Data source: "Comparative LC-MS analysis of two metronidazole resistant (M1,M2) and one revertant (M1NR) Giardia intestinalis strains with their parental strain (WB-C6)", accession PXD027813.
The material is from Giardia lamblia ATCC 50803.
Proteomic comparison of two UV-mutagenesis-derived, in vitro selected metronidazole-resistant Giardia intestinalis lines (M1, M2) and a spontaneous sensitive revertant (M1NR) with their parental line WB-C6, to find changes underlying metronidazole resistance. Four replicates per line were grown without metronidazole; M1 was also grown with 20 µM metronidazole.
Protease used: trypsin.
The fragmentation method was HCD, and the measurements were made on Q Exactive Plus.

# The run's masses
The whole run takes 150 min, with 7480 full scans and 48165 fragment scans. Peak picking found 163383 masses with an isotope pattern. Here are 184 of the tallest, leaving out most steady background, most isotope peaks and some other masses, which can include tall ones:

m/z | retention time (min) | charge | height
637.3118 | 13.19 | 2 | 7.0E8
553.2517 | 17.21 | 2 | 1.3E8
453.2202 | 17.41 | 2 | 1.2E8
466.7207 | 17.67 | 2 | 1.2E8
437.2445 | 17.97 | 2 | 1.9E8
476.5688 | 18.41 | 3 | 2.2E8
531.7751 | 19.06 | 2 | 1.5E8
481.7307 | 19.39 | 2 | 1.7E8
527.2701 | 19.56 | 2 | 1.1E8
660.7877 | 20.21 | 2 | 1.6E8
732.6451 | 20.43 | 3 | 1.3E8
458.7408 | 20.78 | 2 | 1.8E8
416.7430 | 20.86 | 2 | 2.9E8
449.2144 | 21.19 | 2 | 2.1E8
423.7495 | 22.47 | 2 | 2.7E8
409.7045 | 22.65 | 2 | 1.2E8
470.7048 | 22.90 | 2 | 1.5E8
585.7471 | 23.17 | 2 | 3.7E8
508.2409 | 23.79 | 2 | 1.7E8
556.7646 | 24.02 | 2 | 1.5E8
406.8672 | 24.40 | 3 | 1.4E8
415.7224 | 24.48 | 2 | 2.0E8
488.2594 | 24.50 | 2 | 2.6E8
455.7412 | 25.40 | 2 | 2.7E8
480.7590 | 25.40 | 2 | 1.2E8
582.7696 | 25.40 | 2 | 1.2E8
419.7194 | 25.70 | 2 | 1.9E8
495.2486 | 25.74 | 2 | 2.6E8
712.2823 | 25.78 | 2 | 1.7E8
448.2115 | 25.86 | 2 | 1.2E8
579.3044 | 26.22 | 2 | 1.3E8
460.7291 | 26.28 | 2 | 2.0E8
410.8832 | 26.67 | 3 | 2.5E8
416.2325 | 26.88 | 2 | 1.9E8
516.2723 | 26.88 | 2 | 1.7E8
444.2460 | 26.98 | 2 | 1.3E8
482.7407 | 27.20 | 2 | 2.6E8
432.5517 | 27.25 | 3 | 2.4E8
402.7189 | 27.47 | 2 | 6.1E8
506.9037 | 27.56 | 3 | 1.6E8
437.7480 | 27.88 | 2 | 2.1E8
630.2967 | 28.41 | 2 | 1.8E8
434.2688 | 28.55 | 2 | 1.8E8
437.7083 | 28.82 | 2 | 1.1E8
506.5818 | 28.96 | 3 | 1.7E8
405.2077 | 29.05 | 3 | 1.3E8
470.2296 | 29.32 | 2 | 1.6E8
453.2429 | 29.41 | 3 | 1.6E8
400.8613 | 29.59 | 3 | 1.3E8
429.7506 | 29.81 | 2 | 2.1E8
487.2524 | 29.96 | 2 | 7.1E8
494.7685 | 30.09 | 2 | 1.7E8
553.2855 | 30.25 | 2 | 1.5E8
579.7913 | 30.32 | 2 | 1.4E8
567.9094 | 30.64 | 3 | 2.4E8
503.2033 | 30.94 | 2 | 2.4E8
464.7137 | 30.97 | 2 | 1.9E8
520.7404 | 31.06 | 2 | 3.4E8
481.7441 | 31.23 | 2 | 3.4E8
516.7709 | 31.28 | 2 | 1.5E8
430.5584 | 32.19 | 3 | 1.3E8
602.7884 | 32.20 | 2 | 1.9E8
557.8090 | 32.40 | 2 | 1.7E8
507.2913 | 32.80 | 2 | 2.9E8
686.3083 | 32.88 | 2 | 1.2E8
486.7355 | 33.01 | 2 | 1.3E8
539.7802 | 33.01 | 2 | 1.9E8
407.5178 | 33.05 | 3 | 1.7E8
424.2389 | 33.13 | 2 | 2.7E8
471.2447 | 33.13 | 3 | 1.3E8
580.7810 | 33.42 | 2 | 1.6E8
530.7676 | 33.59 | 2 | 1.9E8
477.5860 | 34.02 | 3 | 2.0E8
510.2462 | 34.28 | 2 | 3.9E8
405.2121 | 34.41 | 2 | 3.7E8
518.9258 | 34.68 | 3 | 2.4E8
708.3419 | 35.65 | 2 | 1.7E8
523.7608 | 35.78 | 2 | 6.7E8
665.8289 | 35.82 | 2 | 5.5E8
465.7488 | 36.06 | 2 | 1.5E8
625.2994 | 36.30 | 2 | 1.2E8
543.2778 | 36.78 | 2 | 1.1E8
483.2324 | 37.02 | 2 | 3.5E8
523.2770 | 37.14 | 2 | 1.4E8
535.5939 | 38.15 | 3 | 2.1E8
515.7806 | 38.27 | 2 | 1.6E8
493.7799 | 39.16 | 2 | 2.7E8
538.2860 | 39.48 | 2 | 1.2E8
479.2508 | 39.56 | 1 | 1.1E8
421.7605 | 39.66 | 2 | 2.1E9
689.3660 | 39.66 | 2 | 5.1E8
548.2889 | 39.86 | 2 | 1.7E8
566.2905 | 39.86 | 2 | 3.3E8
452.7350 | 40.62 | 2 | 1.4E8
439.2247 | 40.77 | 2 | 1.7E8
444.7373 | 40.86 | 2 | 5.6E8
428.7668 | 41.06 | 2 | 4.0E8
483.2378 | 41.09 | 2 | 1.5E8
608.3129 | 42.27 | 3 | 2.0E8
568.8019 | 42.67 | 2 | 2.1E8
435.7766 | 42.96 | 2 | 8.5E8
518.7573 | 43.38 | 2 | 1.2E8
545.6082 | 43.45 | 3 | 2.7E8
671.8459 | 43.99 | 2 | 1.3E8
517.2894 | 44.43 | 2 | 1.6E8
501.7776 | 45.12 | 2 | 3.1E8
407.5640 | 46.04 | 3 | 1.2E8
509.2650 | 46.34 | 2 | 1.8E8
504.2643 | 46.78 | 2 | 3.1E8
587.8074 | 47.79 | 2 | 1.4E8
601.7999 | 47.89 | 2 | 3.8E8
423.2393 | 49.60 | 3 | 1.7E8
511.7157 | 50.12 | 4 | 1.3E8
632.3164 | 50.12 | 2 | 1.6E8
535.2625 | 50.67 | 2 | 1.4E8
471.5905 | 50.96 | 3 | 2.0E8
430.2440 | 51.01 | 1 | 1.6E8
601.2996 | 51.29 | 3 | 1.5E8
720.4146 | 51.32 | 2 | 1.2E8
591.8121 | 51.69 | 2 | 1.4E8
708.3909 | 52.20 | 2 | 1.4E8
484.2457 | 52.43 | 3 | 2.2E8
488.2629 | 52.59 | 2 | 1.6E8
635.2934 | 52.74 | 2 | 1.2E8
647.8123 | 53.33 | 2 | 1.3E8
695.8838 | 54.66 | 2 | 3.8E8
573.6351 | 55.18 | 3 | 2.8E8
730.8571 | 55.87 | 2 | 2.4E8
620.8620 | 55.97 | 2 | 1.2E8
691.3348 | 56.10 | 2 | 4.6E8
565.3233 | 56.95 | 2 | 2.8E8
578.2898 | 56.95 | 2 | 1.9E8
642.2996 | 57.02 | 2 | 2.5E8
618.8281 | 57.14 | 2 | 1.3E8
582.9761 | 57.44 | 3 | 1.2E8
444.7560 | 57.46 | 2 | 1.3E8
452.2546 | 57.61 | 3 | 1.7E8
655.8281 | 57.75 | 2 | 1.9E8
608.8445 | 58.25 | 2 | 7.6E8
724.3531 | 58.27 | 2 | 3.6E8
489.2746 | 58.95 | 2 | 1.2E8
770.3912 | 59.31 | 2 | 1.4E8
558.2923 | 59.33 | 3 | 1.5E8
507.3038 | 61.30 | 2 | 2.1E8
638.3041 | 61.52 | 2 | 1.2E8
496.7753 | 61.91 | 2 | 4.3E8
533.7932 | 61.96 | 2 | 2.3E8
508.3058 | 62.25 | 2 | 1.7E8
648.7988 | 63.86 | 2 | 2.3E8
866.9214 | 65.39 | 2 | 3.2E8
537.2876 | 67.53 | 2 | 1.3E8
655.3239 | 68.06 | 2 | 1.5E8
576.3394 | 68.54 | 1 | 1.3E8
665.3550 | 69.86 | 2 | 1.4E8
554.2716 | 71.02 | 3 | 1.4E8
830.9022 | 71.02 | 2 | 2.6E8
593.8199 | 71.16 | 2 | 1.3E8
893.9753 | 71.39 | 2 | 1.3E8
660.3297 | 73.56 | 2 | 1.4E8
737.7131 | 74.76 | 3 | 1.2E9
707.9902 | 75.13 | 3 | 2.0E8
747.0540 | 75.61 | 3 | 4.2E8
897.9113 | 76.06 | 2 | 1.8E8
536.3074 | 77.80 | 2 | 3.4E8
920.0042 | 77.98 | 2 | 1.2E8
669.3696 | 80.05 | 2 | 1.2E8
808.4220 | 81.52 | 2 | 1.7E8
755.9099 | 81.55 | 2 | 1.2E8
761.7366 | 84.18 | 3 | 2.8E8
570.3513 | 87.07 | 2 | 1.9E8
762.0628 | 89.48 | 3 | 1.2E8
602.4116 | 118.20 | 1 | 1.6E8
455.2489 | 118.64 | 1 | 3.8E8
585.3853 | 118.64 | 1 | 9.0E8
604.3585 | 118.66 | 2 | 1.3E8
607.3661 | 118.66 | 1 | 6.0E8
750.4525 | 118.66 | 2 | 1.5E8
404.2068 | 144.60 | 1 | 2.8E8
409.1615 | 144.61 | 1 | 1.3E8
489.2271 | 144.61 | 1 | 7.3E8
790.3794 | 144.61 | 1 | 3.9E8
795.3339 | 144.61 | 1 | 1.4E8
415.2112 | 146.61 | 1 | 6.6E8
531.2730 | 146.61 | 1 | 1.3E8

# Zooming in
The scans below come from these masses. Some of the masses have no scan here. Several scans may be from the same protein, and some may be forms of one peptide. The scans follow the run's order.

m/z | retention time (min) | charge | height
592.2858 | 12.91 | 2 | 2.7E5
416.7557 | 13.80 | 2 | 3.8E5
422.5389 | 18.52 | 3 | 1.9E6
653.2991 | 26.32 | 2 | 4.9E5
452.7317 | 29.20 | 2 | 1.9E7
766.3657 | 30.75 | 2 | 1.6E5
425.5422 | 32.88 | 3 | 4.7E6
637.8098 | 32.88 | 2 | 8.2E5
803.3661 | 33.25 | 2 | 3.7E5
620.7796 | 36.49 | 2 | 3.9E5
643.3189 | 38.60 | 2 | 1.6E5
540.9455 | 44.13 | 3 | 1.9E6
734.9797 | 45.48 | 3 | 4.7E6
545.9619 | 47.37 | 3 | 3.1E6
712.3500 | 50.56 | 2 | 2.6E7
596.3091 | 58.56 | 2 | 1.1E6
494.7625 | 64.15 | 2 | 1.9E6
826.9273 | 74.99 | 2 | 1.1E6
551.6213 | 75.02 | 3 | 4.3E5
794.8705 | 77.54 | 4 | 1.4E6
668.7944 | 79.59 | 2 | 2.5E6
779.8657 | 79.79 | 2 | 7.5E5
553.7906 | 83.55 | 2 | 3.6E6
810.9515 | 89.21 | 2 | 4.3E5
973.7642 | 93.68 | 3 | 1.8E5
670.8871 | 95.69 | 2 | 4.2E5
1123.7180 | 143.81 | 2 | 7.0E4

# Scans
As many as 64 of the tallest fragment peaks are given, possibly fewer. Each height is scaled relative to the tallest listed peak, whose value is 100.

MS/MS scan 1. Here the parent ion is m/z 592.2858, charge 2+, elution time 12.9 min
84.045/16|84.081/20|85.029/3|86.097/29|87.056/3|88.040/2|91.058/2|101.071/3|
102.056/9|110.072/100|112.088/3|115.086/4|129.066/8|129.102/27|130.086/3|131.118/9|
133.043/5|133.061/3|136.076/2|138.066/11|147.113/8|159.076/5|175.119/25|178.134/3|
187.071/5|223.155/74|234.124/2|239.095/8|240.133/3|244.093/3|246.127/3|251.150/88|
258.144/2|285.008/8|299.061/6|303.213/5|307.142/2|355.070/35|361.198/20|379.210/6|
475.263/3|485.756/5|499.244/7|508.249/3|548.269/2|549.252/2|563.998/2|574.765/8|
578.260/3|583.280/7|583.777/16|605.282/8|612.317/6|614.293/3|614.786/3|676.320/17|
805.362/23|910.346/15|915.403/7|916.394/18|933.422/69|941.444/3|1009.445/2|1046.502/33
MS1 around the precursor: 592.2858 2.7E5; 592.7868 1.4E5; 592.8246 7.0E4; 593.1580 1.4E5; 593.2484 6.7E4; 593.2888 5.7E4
Fragment assignments: y1 (175.119) | y5 (605.282) | y6 (676.320) | y7 (805.362) | y8 (933.422) | y9 (1046.502) | b2 (251.150) | b3 (379.210) | b4 (508.249) | b9 (1009.445) | y8-H2O (915.403) | y8-NH3 (916.394) | b3-H2O (361.198) | a2 (223.155) | precursor-H2O++ (583.280) | precursor-NH3++ (583.777) | internal-AG (129.066) | immonium E-H2O (84.045) | immonium L/I (86.097) | immonium N (87.056) | immonium Q (101.071) | immonium E (102.056) | immonium H (110.072) | immonium R-NH3 (112.088) | immonium C(cam) (133.043)
Likeliest peptide: HLQEAGC(cam)VNR
Certainty: 99%
Source protein: Ankyrin repeat protein 1 (GL50803_00103783, A8BVE9)

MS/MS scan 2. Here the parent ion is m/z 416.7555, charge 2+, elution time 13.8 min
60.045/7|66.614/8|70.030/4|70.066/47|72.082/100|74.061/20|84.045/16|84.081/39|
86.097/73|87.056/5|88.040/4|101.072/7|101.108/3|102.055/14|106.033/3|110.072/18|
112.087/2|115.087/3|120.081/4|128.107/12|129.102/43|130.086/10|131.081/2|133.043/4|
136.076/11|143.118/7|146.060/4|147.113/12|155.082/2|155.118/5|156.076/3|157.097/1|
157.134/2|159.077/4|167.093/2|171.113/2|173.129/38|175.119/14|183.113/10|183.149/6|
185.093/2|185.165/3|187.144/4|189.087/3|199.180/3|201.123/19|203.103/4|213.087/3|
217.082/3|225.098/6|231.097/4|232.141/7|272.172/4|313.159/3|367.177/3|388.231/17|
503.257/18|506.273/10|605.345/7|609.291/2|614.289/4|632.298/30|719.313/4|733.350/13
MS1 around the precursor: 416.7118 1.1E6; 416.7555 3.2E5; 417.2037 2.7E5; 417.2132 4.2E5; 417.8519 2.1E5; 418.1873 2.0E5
Fragment assignments: y1 (175.119) | y4 (506.273) | y5 (605.345) | a1 (101.108) | immonium P (70.066) | immonium V (72.082) | immonium K-NH3 (84.081) | immonium R-NH3 (112.087) | immonium Y (136.076)
Likeliest peptide: KVVPAYR
Certainty: 30%
Source protein: Ankyrin repeat protein 1 (GL50803_00103783, A8BVE9), if the peptide is right

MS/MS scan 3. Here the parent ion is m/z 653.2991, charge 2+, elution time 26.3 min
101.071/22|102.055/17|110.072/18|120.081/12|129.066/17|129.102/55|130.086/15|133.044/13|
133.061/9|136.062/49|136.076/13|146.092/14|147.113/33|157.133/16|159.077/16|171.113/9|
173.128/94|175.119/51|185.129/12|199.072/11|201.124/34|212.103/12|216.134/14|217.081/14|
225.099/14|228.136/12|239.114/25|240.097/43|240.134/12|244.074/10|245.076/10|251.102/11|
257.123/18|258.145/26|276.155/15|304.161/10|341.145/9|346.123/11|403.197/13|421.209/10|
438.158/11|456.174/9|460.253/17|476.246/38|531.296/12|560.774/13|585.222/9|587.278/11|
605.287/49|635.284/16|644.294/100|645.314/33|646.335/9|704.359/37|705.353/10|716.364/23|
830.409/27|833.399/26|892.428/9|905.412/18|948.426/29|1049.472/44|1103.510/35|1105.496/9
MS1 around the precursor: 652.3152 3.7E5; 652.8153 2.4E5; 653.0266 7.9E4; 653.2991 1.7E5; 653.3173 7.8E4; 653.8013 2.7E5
Fragment assignments: y1 (175.119) | y4 (476.246) | y5 (605.287) | y6 (704.359) | y7 (833.399) | y8 (948.426) | y9 (1049.472) | b2 (257.123) | y5-H2O (587.278) | b2-H2O (239.114) | b2-NH3 (240.097) | b3-NH3 (341.145) | b4-NH3 (456.174) | a1 (101.071) | precursor-H2O++ (644.294) | internal-TDE (346.123) | immonium E (102.055)
Likeliest peptide: QQTDEVESVDR
Certainty: 99%
Source protein: Coiled-coil protein (GL50803_0042196, A0A644F3P9)

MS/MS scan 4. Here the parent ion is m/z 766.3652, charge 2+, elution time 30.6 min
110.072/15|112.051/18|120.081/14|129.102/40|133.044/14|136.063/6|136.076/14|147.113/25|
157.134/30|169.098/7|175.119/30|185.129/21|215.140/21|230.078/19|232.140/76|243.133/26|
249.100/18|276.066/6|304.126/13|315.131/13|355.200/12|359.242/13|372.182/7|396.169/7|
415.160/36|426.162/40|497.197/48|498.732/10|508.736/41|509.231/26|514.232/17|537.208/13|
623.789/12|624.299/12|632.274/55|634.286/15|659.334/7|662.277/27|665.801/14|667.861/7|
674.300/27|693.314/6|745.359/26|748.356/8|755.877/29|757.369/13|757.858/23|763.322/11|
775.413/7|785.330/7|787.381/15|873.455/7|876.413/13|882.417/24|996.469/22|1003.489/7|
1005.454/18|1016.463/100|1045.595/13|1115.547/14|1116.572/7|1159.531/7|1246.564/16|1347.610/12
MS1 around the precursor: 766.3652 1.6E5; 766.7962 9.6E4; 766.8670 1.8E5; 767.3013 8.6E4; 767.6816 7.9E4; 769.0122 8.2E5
Fragment assignments: y1 (175.119) | y2 (232.140) | y6 (632.274) | y7 (745.359) | y8 (882.417) | y9 (996.469) | y9++ (498.732) | y10 (1159.531) | y11 (1246.564) | y11++ (623.789) | y12 (1347.610) | y12++ (674.300) | b2 (185.129) | b7 (787.381) | y12-NH3++ (665.801) | b4-H2O (355.200) | a2 (157.134) | precursor-H2O++ (757.369) | precursor-NH3++ (757.858) | immonium H (110.072) | immonium Y (136.076)
Likeliest peptide: AITSYNHLGNNDGR
Certainty: 99%
Source protein: inositol-3-phosphate synthase (GL50803_0017579, A8B4M5)

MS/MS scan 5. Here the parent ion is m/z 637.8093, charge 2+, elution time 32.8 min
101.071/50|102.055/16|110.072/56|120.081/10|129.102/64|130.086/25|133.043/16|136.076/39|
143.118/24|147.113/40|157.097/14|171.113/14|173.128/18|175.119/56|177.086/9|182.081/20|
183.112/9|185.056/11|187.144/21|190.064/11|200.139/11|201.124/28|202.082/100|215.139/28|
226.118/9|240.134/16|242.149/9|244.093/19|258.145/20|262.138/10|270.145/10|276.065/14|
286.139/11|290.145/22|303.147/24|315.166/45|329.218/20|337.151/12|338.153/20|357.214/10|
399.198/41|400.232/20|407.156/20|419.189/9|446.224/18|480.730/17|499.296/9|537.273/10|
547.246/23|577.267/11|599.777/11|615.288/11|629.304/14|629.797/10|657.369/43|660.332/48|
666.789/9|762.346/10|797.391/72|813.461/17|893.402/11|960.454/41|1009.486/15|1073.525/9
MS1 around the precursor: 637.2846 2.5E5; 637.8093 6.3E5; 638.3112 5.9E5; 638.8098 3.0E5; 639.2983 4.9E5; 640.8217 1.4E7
Fragment assignments: y1 (175.119) | y2 (290.145) | y3 (419.189) | y4 (547.246) | y5 (660.332) | y6 (797.391) | y6++ (399.198) | y7 (960.454) | y7++ (480.730) | y8++ (537.273) | b2 (202.082) | b3 (315.166) | b5 (615.288) | b2-NH3 (185.056) | internal-LQ (242.149) | immonium Q (101.071) | immonium E (102.055) | immonium H (110.072) | immonium Y (136.076)
Likeliest peptide: SNLYHLQEDR
Certainty: 99%
Source protein: Proteasome subunit beta type-3 (PRSBETA3, Q9N9W8)

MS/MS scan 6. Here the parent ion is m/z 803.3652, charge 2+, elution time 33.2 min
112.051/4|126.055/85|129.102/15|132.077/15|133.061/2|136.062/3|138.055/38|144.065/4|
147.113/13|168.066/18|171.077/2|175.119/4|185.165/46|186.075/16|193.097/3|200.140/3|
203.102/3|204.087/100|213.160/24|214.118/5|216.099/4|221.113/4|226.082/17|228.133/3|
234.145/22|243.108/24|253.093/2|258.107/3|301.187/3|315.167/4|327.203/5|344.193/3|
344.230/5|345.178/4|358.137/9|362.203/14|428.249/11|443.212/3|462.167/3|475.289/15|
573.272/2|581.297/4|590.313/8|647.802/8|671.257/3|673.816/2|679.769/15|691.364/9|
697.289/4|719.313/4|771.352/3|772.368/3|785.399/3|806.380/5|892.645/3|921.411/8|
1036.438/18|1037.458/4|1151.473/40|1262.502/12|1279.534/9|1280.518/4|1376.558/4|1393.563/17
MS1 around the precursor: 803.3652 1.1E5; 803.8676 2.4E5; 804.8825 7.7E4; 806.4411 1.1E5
Fragment assignments: y1 (147.113) | y2 (234.145) | y3 (362.203) | y4 (475.289) | y5 (590.313) | y6 (691.364) | y7 (806.380) | y8 (921.411) | y9 (1036.438) | y10 (1151.473) | y11 (1279.534) | y12 (1393.563) | y12++ (697.289) | b2 (213.160) | b3 (327.203) | y1-H2O (129.102) | y3-H2O (344.193) | y3-NH3 (345.178) | y11-NH3 (1262.502) | y12-NH3 (1376.558) | a2 (185.165) | internal-NQD (358.137)
Likeliest peptide: LVNQDDDDTDLQSK
Certainty: 99%
Source protein: non-specific serine/threonine protein kinase (GL50803_0017392, A8BLZ3)

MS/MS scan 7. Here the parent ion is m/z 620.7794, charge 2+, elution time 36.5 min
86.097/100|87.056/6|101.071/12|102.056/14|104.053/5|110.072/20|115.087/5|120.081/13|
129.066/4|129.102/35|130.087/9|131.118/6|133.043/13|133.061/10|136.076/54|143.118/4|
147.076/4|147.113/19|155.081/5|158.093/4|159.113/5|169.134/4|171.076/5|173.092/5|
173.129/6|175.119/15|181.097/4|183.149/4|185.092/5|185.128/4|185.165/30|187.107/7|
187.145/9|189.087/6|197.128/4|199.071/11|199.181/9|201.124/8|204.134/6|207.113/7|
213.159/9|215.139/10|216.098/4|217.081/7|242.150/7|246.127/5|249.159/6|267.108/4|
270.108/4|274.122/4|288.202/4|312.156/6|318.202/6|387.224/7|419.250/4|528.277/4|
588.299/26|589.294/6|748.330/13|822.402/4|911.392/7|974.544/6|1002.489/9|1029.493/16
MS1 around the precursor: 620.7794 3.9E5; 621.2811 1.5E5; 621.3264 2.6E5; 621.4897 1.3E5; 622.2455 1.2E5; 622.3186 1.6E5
Fragment assignments: y1 (147.113) | y5++ (246.127) | y6 (588.299) | y7 (748.330) | y8 (911.392) | b2 (217.081) | y1-H2O (129.102) | y1-NH3 (130.087) | y2-NH3 (201.124) | b2-H2O (199.071) | b3-H2O (312.156) | a1 (102.056) | a2 (189.087) | internal-PG (155.081) | internal-TA (173.092) | internal-PGD (270.108) | immonium L/I (86.097) | immonium C(cam) (133.043) | immonium Y (136.076)
Likeliest peptide: ESLYC(cam)PGDTAK
Certainty: 99%
Source protein: Uncharacterized protein (GL50803_0095880, A8BHT0)

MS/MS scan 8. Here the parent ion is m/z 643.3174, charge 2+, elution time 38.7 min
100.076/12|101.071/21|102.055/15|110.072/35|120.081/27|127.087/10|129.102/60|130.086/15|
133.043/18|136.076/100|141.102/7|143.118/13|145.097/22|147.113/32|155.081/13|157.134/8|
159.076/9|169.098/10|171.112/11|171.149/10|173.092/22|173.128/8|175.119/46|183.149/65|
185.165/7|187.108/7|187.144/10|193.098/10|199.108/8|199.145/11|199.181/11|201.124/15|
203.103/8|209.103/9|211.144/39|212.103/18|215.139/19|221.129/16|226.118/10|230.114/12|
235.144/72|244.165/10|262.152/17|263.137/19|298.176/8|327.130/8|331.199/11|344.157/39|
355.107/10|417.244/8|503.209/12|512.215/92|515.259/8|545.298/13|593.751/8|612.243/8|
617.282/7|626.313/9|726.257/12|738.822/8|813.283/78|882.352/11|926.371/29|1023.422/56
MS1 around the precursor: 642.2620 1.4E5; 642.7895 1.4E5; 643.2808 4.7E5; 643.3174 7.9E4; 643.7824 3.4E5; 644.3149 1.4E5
Fragment assignments: -
Likeliest peptide: unknown

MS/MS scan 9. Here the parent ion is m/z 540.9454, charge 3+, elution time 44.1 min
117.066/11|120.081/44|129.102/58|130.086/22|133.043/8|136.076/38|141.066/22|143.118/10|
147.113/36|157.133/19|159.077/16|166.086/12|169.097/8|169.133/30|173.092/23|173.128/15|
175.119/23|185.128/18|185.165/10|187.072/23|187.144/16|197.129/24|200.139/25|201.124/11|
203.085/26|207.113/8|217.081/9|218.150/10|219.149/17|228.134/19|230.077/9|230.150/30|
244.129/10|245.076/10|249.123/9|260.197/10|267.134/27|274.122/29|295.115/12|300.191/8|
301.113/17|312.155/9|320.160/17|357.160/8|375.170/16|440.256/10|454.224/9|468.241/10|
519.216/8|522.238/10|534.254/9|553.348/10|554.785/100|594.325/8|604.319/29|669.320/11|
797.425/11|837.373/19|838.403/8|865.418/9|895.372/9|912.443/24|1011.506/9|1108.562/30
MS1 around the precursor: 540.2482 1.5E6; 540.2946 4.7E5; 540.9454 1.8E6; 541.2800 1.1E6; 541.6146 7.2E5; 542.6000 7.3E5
Fragment assignments: y1 (175.119) | y5 (669.320) | y7 (912.443) | y8 (1011.506) | y9 (1108.562) | y9++ (554.785) | y10++ (604.319) | b2 (187.072) | b3 (301.113) | b9-NH3++ (468.241) | a2 (159.077) | internal-PVD (312.155) | immonium Y (136.076)
Likeliest peptide: ADNLVPVDKETTYR
Certainty: 99%
Source protein: inositol-3-phosphate synthase (GL50803_0017579, A8B4M5)

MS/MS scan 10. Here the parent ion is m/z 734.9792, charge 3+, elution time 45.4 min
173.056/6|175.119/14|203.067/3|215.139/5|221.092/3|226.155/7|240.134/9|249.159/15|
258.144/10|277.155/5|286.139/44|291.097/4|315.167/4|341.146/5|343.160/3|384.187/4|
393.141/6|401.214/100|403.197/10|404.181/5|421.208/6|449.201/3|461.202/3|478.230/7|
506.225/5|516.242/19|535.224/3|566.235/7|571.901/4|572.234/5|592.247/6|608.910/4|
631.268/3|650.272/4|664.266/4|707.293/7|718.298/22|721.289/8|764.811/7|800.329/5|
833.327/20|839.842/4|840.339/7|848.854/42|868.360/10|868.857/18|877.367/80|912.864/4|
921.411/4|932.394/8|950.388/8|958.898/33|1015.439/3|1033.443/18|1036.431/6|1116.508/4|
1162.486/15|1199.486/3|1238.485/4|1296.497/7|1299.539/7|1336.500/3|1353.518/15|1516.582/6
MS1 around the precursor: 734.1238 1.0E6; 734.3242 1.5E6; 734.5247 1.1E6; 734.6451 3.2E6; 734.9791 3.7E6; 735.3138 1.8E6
Fragment assignments: y1 (175.119) | y3 (401.214) | y4 (516.242) | y5 (631.268) | y6 (718.298) | y7 (833.327) | y8 (932.394) | y9 (1033.443) | y10 (1162.486) | y11 (1299.539) | y11++ (650.272) | y12++ (707.293) | y13++ (764.811) | y14++ (800.329) | y15++ (848.854) | y16++ (877.367) | y17++ (958.898) | y18++ (1015.439) | b2 (173.056) | b3 (286.139) | b4 (449.201) | b5 (506.225) | y3-NH3 (384.187) | y15-H2O++ (839.842) | y15-NH3++ (840.339) | y16-H2O++ (868.360) | y16-NH3++ (868.857) | y17-NH3++ (950.388) | a3 (258.144) | a4 (421.208) | a5 (478.230) | internal-DS (203.067) | internal-YG (221.092) | internal-LY-CO (249.159) | internal-LY (277.155) | internal-GPAD (341.146) | internal-PADNH (535.224) | internal-PADNHE (664.266)
Likeliest peptide: GDLYGPADNHETVDSDDPER selected as M+1
Certainty: 99%
Source protein: Dipeptidyl-peptidase I (GL50803_0014566, A8B4V5)

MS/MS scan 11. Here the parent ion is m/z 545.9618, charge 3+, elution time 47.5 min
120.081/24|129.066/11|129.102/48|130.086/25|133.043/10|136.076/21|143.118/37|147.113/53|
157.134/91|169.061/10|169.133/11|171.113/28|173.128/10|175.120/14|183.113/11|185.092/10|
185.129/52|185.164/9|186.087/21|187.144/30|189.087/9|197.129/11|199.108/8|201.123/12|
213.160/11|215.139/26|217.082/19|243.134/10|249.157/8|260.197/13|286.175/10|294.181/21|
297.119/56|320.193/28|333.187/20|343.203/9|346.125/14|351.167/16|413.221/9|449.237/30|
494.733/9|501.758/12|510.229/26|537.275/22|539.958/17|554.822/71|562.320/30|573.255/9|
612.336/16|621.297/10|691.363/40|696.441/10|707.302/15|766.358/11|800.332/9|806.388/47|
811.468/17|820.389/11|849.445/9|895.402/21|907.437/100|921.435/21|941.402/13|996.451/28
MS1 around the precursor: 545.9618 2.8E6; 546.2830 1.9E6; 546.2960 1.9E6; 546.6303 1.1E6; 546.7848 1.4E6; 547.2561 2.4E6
Fragment assignments: y1 (147.113) | y2 (260.197) | y6 (696.441) | y7 (811.468) | y10++ (554.822) | y11++ (612.336) | b2 (186.087) | y1-H2O (129.102) | y1-NH3 (130.086) | b2-NH3 (169.061) | b3-NH3 (297.119) | b5-H2O (510.229) | precursor-H2O+++ (539.958)
Likeliest peptide: QGQVDPSIDHTVVIK
Certainty: 99%
Source protein: inositol-3-phosphate synthase (GL50803_0017579, A8B4M5)

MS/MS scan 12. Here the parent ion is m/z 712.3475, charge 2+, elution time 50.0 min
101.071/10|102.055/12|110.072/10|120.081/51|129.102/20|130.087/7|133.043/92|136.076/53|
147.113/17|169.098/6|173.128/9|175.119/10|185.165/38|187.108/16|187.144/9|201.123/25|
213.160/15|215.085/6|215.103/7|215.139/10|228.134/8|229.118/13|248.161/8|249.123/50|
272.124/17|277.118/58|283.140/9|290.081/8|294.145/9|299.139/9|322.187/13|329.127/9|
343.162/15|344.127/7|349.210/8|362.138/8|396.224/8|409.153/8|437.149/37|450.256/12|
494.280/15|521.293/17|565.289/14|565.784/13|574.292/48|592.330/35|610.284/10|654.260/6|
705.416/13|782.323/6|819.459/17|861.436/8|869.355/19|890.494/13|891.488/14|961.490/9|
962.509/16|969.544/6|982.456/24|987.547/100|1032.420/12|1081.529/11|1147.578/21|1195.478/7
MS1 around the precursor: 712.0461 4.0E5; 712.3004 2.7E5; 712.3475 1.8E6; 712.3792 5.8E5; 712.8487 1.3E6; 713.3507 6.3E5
Fragment assignments: y1 (147.113) | y2 (248.161) | y3 (349.210) | y4 (450.256) | y5 (521.293) | y6 (592.330) | y7 (705.416) | y8 (819.459) | y9 (890.494) | y10 (987.547) | y10++ (494.280) | y11 (1147.578) | y11++ (574.292) | b2 (277.118) | b3 (437.149) | y1-H2O (129.102) | y1-NH3 (130.087) | y10-H2O (969.544) | y11-H2O++ (565.289) | y11-NH3++ (565.784) | a2 (249.123) | a3 (409.153) | internal-PA (169.098) | internal-NI (228.134) | internal-PAN (283.140) | internal-EC(cam) (290.081) | internal-C(cam)PA (329.127) | internal-PANI (396.224) | immonium E (102.055) | immonium F (120.081) | immonium C(cam) (133.043)
Likeliest peptide: FEC(cam)PANIAATTTK
Certainty: 99%
Source protein: Dipeptidyl-peptidase I (GL50803_0014566, A8B4V5)

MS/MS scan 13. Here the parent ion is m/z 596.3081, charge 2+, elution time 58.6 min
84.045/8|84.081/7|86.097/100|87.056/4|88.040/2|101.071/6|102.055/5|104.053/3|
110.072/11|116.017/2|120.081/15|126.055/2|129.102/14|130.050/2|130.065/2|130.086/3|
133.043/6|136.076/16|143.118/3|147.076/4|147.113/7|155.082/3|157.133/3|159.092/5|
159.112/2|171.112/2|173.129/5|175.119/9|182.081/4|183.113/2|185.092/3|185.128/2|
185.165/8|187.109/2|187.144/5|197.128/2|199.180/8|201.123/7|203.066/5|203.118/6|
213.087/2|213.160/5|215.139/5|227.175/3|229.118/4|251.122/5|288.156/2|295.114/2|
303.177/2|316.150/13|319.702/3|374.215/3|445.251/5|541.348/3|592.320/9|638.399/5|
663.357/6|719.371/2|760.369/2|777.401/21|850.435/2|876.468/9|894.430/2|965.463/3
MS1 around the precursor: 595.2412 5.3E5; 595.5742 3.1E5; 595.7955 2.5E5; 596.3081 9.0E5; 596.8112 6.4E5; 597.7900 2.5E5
Fragment assignments: y1 (175.119) | y2 (303.177) | y3 (374.215) | y4 (445.251) | y5 (592.320) | y6 (663.357) | y7 (777.401) | y8 (876.468) | b2 (203.066) | b3 (316.150) | y7-NH3 (760.369) | a3 (288.156) | internal-IV-CO (185.165) | internal-DI-CO (201.123) | internal-IV (213.160) | internal-DI (229.118) | immonium Q-NH3 (84.045) | immonium L/I (86.097) | immonium N (87.056) | immonium D (88.040) | immonium Q (101.071) | immonium F (120.081)
Likeliest peptide: SDIVNAFAAQR
Certainty: 99%
Source protein: inositol-3-phosphate synthase (GL50803_0017579, A8B4M5)

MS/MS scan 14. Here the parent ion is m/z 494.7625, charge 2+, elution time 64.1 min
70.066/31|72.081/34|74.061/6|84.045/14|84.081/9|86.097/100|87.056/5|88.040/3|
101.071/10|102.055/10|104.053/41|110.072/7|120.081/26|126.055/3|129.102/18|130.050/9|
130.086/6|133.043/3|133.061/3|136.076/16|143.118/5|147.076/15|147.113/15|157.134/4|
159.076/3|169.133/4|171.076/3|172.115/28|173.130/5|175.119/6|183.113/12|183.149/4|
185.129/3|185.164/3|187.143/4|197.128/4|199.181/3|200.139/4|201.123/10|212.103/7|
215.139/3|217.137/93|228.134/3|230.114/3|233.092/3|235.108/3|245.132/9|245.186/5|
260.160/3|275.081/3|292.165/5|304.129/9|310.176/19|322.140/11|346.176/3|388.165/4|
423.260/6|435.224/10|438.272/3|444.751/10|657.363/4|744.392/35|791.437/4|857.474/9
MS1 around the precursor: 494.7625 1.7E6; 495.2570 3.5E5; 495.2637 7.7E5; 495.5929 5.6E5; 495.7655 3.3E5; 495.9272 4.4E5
Fragment assignments: y1 (147.113) | y2 (310.176) | y3 (423.260) | y5 (657.363) | y6 (744.392) | y7 (857.474) | b2 (245.132) | y1-H2O (129.102) | y1-NH3 (130.086) | y2-H2O (292.165) | a2 (217.137) | internal-IS-CO (173.130) | internal-IS-H2O (183.113) | internal-IS (201.123) | internal-SF (235.108) | internal-SSF-H2O (304.129) | internal-SSF (322.140) | internal-ISSF (435.224) | immonium K-NH3 (84.081) | immonium L/I (86.097) | immonium M (104.053) | immonium F (120.081) | immonium Y (136.076)
Likeliest peptide: MISSFLYK
Certainty: 99%
Source protein: Proteasome subunit beta type-3 (PRSBETA3, Q9N9W8)

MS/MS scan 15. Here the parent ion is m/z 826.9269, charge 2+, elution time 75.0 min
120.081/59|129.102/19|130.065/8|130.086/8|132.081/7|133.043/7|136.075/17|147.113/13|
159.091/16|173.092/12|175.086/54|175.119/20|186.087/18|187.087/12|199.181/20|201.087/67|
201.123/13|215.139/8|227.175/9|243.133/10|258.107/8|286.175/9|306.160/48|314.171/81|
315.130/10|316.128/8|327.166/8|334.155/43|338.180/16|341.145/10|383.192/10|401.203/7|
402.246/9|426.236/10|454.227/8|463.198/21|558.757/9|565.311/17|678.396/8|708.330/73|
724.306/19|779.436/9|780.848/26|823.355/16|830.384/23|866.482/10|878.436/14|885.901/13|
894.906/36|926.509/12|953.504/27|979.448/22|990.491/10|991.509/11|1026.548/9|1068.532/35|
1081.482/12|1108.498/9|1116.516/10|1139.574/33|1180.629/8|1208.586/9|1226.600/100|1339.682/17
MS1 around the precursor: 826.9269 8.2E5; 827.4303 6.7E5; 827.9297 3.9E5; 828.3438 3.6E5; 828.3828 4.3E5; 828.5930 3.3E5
Fragment assignments: y1 (175.119) | y3 (402.246) | y4 (565.311) | y5 (678.396) | y6 (779.436) | y7 (866.482) | y8 (953.504) | y9 (1068.532) | y10 (1139.574) | y11 (1226.600) | y12 (1339.682) | b2 (201.087) | b3 (314.171) | y11-H2O (1208.586) | a2 (173.092) | a3 (286.175) | immonium Y (136.075)
Likeliest peptide: AELISADSSTLYNIR
Certainty: 99%
Source protein: Dipeptidyl-peptidase I (GL50803_0014566, A8B4V5)

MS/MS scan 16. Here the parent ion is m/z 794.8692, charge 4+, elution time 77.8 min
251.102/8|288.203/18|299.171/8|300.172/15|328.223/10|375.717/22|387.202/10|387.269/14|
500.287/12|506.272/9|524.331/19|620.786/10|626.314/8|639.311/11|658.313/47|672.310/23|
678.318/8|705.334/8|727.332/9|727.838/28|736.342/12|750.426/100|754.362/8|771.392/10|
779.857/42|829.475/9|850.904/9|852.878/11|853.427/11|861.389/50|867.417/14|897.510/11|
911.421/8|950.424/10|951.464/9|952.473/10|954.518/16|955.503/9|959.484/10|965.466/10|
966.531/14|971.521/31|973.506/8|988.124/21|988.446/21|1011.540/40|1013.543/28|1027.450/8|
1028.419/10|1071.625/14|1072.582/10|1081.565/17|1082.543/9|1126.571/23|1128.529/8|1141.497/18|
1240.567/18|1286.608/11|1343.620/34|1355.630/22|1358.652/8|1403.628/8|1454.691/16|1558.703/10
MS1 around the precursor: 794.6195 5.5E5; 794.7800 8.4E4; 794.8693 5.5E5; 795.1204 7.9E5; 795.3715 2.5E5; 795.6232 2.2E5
Fragment assignments: y2 (288.203) | y3 (387.269) | y4 (524.331) | y6 (750.426) | y6++ (375.717) | y8 (954.518) | y9 (1011.540) | y9++ (506.272) | y10 (1126.571) | y11 (1286.608) | y12 (1343.620) | y12++ (672.310) | y13++ (736.342) | y14 (1558.703) | y14++ (779.857) | y15++ (861.389) | b3 (328.223) | b9 (966.531) | b10 (1081.565) | b12 (1355.630) | b12++ (678.318) | b13 (1454.691) | y13-H2O++ (727.332) | y15-NH3++ (852.878) | internal-YS (251.102) | y13-H2O++ iso1 (727.838)
Likeliest peptide: TILSTEHALDC(cam)NVYSQGC(cam)DGGFPEHVLR selected as M+1
Certainty: 99%
Source protein: Dipeptidyl-peptidase I (GL50803_0014566, A8B4V5)

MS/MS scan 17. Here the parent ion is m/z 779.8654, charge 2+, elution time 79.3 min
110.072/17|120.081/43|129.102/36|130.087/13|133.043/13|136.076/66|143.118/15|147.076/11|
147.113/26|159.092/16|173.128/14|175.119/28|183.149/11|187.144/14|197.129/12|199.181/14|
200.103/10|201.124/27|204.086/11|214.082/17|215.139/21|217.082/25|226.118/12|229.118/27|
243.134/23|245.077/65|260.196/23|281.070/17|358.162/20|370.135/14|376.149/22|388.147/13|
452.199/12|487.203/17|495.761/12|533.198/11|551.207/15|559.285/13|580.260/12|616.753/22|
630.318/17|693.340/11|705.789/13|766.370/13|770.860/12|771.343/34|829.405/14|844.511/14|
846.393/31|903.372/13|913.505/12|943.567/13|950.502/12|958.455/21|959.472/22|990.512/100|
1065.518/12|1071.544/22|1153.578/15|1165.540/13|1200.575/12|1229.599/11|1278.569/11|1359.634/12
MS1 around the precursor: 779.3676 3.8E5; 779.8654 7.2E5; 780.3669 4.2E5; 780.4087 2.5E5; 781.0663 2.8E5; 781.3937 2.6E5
Fragment assignments: y1 (147.113) | y2 (260.196) | y6 (829.405) | y7 (958.455) | y8 (1071.544) | y9 (1200.575) | b2 (245.077) | b3 (358.162) | b4 (487.203) | y1-H2O (129.102) | y1-NH3 (130.087) | a2 (217.082) | precursor-NH3++ (770.860) | immonium Y (136.076)
Likeliest peptide: DELEIEYNYELK selected as M+1
Certainty: 85%
Source protein: UvrB/uvrC motif-containing protein (GL50803_007444, A8BYZ0)

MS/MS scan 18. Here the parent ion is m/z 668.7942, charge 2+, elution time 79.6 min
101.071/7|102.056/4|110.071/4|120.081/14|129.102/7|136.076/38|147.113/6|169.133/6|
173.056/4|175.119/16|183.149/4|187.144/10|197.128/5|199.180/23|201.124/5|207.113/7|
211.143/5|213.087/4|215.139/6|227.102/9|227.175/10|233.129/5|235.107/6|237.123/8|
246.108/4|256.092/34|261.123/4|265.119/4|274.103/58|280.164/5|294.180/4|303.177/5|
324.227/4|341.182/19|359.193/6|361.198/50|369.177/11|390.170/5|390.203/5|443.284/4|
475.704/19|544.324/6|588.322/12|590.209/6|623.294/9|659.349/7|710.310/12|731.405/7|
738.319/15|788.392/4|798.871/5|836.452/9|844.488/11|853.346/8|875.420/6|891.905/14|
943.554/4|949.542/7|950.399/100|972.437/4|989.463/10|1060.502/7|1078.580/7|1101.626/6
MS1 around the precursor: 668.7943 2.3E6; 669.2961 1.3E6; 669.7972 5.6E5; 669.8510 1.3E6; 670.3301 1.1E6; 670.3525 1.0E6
Fragment assignments: y1 (175.119) | y2 (361.198) | y4 (623.294) | y5 (738.319) | y6 (853.346) | y7 (950.399) | y7++ (475.704) | b2 (173.056) | b3 (274.103) | b3-H2O (256.092) | b4-H2O (369.177) | a3 (246.108) | internal-LP-CO (183.149) | internal-TL-CO (187.144) | internal-TL-H2O (197.128) | internal-LP (211.143) | internal-PD (213.087) | internal-TL (215.139) | internal-PDDFD (590.209) | immonium F (120.081)
Likeliest peptide: GDTLPDDFDWR
Certainty: 99%
Source protein: Dipeptidyl-peptidase I (GL50803_0014566, A8B4V5)
Another precursor seems to contribute: YAGTVLEVLGSAR [z=2] - b2 (235.107) | y7 (731.405) | y8 (844.488) | y9 (943.554) | y11 (1101.626)

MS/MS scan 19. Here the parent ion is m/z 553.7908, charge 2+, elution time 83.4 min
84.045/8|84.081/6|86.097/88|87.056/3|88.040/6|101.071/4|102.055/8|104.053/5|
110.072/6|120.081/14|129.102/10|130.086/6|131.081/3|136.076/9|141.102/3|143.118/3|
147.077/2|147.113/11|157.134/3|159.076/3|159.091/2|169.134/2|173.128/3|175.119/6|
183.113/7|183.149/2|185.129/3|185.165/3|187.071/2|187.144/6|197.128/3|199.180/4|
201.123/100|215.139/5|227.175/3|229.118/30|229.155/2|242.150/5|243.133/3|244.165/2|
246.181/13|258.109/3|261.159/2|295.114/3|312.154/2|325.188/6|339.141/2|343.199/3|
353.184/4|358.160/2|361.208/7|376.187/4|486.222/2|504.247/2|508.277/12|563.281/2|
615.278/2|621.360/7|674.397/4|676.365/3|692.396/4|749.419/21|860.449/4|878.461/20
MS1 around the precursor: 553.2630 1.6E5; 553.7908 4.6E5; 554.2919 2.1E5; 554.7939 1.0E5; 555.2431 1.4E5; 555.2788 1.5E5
Fragment assignments: y1 (147.113) | y2 (246.181) | y3 (361.208) | y4 (508.277) | y5 (621.360) | y6 (692.396) | y7 (749.419) | y8 (878.461) | b2 (229.118) | b3 (358.160) | b5 (486.222) | y1-H2O (129.102) | y1-NH3 (130.086) | y2-NH3 (229.155) | y3-H2O (343.199) | y8-H2O (860.449) | a1 (88.040) | a2 (201.123) | internal-AI-CO (157.134) | internal-EG-CO (159.076) | internal-AI (185.129) | internal-EG (187.071) | internal-LE-CO (215.139) | internal-GAI (242.150) | internal-LE (243.133) | internal-EGA (258.109) | internal-IF (261.159) | internal-IFD (376.187) | immonium E-H2O (84.045) | immonium K-NH3 (84.081) | immonium L/I (86.097) | immonium E (102.055) | immonium F (120.081)
Likeliest peptide: DLEGAIFDVK
Certainty: 99%
Source protein: Ankyrin repeat protein 1 (GL50803_00103783, A8BVE9)

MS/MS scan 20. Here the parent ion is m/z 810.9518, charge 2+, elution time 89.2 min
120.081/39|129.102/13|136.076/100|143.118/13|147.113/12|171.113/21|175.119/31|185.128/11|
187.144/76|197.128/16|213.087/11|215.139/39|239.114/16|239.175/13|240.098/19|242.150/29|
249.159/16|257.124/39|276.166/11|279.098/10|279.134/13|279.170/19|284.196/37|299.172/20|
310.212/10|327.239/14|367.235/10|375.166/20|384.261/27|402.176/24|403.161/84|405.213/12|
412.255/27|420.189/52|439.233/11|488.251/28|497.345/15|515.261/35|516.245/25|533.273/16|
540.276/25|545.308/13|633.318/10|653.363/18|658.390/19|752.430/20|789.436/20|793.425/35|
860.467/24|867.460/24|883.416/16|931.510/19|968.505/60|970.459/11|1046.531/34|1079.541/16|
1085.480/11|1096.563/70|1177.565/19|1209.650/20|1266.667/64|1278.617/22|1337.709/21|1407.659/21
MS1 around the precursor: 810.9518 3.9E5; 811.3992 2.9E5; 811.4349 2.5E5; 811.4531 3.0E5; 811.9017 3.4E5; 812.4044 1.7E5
Fragment assignments: y1 (175.119) | y3 (439.233) | y4 (540.276) | y5 (653.363) | y6 (752.430) | y7 (867.460) | y8 (968.505) | y9 (1096.563) | y10 (1209.650) | y11 (1266.667) | y12 (1337.709) | b2 (171.113) | b3 (284.196) | b5 (412.255) | y9-NH3 (1079.541) | a2 (143.118) | a5 (384.261) | internal-GLA (242.150) | internal-GLQ (299.172) | immonium Y (136.076)
Likeliest peptide: LGLAGLQTDVLTTYR
Certainty: 99%
Source protein: Proteasome subunit beta type-3 (PRSBETA3, Q9N9W8)

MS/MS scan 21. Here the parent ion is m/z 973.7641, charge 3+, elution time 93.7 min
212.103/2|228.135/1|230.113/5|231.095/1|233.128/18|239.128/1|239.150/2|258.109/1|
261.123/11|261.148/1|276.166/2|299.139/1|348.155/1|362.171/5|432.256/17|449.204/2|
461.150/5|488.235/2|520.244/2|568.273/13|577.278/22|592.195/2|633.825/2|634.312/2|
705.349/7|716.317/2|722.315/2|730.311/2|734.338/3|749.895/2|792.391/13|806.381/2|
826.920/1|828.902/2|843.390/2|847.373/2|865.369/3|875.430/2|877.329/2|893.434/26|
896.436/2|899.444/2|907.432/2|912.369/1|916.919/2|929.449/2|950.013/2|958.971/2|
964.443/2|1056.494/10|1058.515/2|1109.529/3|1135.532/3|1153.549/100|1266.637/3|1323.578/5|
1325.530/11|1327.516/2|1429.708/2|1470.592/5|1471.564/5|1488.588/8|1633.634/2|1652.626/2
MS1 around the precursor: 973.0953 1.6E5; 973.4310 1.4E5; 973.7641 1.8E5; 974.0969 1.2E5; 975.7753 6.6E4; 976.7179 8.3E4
Fragment assignments: y2 (276.166) | y4 (432.256) | y7 (705.349) | y8 (792.391) | y9 (893.434) | y10 (1056.494) | y11 (1153.549) | y11++ (577.278) | y12 (1266.637) | y12++ (633.825) | y13 (1429.708) | b3 (348.155) | b4 (449.204) | b7 (734.338) | b8 (865.369) | b12 (1325.530) | b13 (1488.588) | y9-H2O (875.430) | y10-NH3++ (520.244) | y11-H2O (1135.532) | y11-H2O++ (568.273) | b7-H2O (716.317) | b8-H2O (847.373) | b13-H2O (1470.592) | b13-NH3 (1471.564) | b14-H2O (1633.634) | internal-PY-CO (233.128) | internal-PY (261.123) | internal-PYT (362.171) | internal-TEDD (461.150)
Likeliest peptide: FAETN(deam)GIMTEDDYYIPYTSGTDGVTR selected as M+2
Certainty: 90%
Source protein: Dipeptidyl-peptidase I (GL50803_0014566, A8B4V5)

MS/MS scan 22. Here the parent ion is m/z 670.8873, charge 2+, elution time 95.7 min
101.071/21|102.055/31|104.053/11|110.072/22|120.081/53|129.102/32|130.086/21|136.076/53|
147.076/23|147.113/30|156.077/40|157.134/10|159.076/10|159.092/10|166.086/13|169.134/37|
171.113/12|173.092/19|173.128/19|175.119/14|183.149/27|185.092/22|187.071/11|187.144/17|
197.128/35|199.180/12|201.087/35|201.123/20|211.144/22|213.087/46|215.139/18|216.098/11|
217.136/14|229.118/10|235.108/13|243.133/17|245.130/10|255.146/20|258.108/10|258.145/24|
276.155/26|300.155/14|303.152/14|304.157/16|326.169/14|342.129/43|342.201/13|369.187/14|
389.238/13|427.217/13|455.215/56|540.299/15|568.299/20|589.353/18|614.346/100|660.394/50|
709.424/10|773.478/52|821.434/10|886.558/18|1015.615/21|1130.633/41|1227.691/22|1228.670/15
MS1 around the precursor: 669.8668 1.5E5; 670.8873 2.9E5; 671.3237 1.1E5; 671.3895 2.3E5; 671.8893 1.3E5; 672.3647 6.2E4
Fragment assignments: y1 (147.113) | y2 (276.155) | y3 (389.238) | y5 (589.353) | y6 (660.394) | y7 (773.478) | y8 (886.558) | y9 (1015.615) | y10 (1130.633) | y11 (1227.691) | y11++ (614.346) | b2 (211.144) | b3 (326.169) | b4 (455.215) | b5 (568.299) | y1-H2O (129.102) | y1-NH3 (130.086) | y2-H2O (258.145) | b8-H2O (821.434) | a2 (183.149) | a4 (427.217) | internal-PDE (342.129) | immonium E (102.055)
Likeliest peptide: IPDELIASLIEK
Certainty: 99%
Source protein: Replication factor C, sub 2 (GL50803_009287, A8BBR2)

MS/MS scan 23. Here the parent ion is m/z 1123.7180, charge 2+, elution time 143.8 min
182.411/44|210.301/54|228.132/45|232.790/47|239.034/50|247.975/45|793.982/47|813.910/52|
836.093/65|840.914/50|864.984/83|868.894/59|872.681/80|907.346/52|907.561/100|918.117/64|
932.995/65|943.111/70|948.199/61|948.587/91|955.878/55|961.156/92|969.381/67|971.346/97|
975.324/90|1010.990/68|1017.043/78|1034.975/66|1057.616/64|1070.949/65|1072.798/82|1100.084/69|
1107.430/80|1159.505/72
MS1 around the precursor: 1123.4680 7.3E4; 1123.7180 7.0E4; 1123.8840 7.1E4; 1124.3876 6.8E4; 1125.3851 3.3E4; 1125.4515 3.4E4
Fragment assignments: -
Likeliest peptide: unidentified

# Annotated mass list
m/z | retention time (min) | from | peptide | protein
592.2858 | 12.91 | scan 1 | HLQEAGC(cam)VNR | Ankyrin repeat protein 1 (A8BVE9)
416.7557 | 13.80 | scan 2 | KVVPAYR (only a guess) | Ankyrin repeat protein 1 (A8BVE9), if the peptide is right
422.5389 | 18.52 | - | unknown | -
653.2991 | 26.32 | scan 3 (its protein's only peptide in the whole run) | QQTDEVESVDR | Coiled-coil protein (A0A644F3P9) (rests on one peptide)
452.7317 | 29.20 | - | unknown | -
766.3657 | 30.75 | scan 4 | AITSYNHLGNNDGR | inositol-3-phosphate synthase (A8B4M5)
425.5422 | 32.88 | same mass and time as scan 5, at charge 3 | SNLYHLQEDR | PRSBETA3
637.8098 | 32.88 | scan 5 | SNLYHLQEDR | PRSBETA3
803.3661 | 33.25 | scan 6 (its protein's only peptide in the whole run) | LVNQDDDDTDLQSK | non-specific serine/threonine protein kinase (A8BLZ3) (rests on one peptide)
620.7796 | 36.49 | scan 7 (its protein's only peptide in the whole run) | ESLYC(cam)PGDTAK | Uncharacterized protein (A8BHT0) (rests on one peptide)
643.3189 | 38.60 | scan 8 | unknown | -
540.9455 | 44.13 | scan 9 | ADNLVPVDKETTYR | inositol-3-phosphate synthase (A8B4M5)
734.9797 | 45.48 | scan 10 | GDLYGPADNHETVDSDDPER selected as M+1 | Dipeptidyl-peptidase I (A8B4V5)
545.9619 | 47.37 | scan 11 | QGQVDPSIDHTVVIK | inositol-3-phosphate synthase (A8B4M5)
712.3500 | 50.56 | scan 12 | FEC(cam)PANIAATTTK | Dipeptidyl-peptidase I (A8B4V5)
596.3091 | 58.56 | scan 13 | SDIVNAFAAQR | inositol-3-phosphate synthase (A8B4M5)
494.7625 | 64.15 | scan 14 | MISSFLYK | PRSBETA3
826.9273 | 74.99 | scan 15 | AELISADSSTLYNIR | Dipeptidyl-peptidase I (A8B4V5)
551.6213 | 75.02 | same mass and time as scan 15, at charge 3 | AELISADSSTLYNIR | Dipeptidyl-peptidase I (A8B4V5)
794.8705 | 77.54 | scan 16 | TILSTEHALDC(cam)NVYSQGC(cam)DGGFPEHVLR selected as M+1 | Dipeptidyl-peptidase I (A8B4V5)
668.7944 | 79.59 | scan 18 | GDTLPDDFDWR | Dipeptidyl-peptidase I (A8B4V5)
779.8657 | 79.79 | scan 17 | DELEIEYNYELK selected as M+1 | UvrB/uvrC motif-containing protein (A8BYZ0)
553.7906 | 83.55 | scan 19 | DLEGAIFDVK | Ankyrin repeat protein 1 (A8BVE9)
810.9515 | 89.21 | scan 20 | LGLAGLQTDVLTTYR | PRSBETA3
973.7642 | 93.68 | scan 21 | FAETN(deam)GIMTEDDYYIPYTSGTDGVTR selected as M+2 | Dipeptidyl-peptidase I (A8B4V5)
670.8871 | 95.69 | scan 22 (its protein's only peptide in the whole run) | IPDELIASLIEK | Replication factor C, sub 2 (A8BBR2) (rests on one peptide)
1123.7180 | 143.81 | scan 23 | unknown | -

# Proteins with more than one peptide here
- Scans 1 and 19: 2 peptides of Ankyrin repeat protein 1 (GL50803_00103783, A8BVE9). These scans cover residues 42-51 and 145-154 of its 238 residues. Scan 2 may belong here too.
- Scans 4, 9, 11 and 13: 4 peptides of inositol-3-phosphate synthase (GL50803_0017579, A8B4M5). These scans cover residues 191-204, 345-358, 393-407 and 513-523 of its 549 residues.
- Scans 5, 14 and 20: 3 peptides of Proteasome subunit beta type-3 (PRSBETA3, Q9N9W8). These scans cover residues 53-67, 73-82 and 92-99 of its 207 residues.
- Scans 10, 12, 15, 16, 18 and 21: 6 peptides of Dipeptidyl-peptidase I (GL50803_0014566, A8B4V5). These scans cover residues 46-58, 142-156, 238-248, 295-348 and 405-424 of its 541 residues.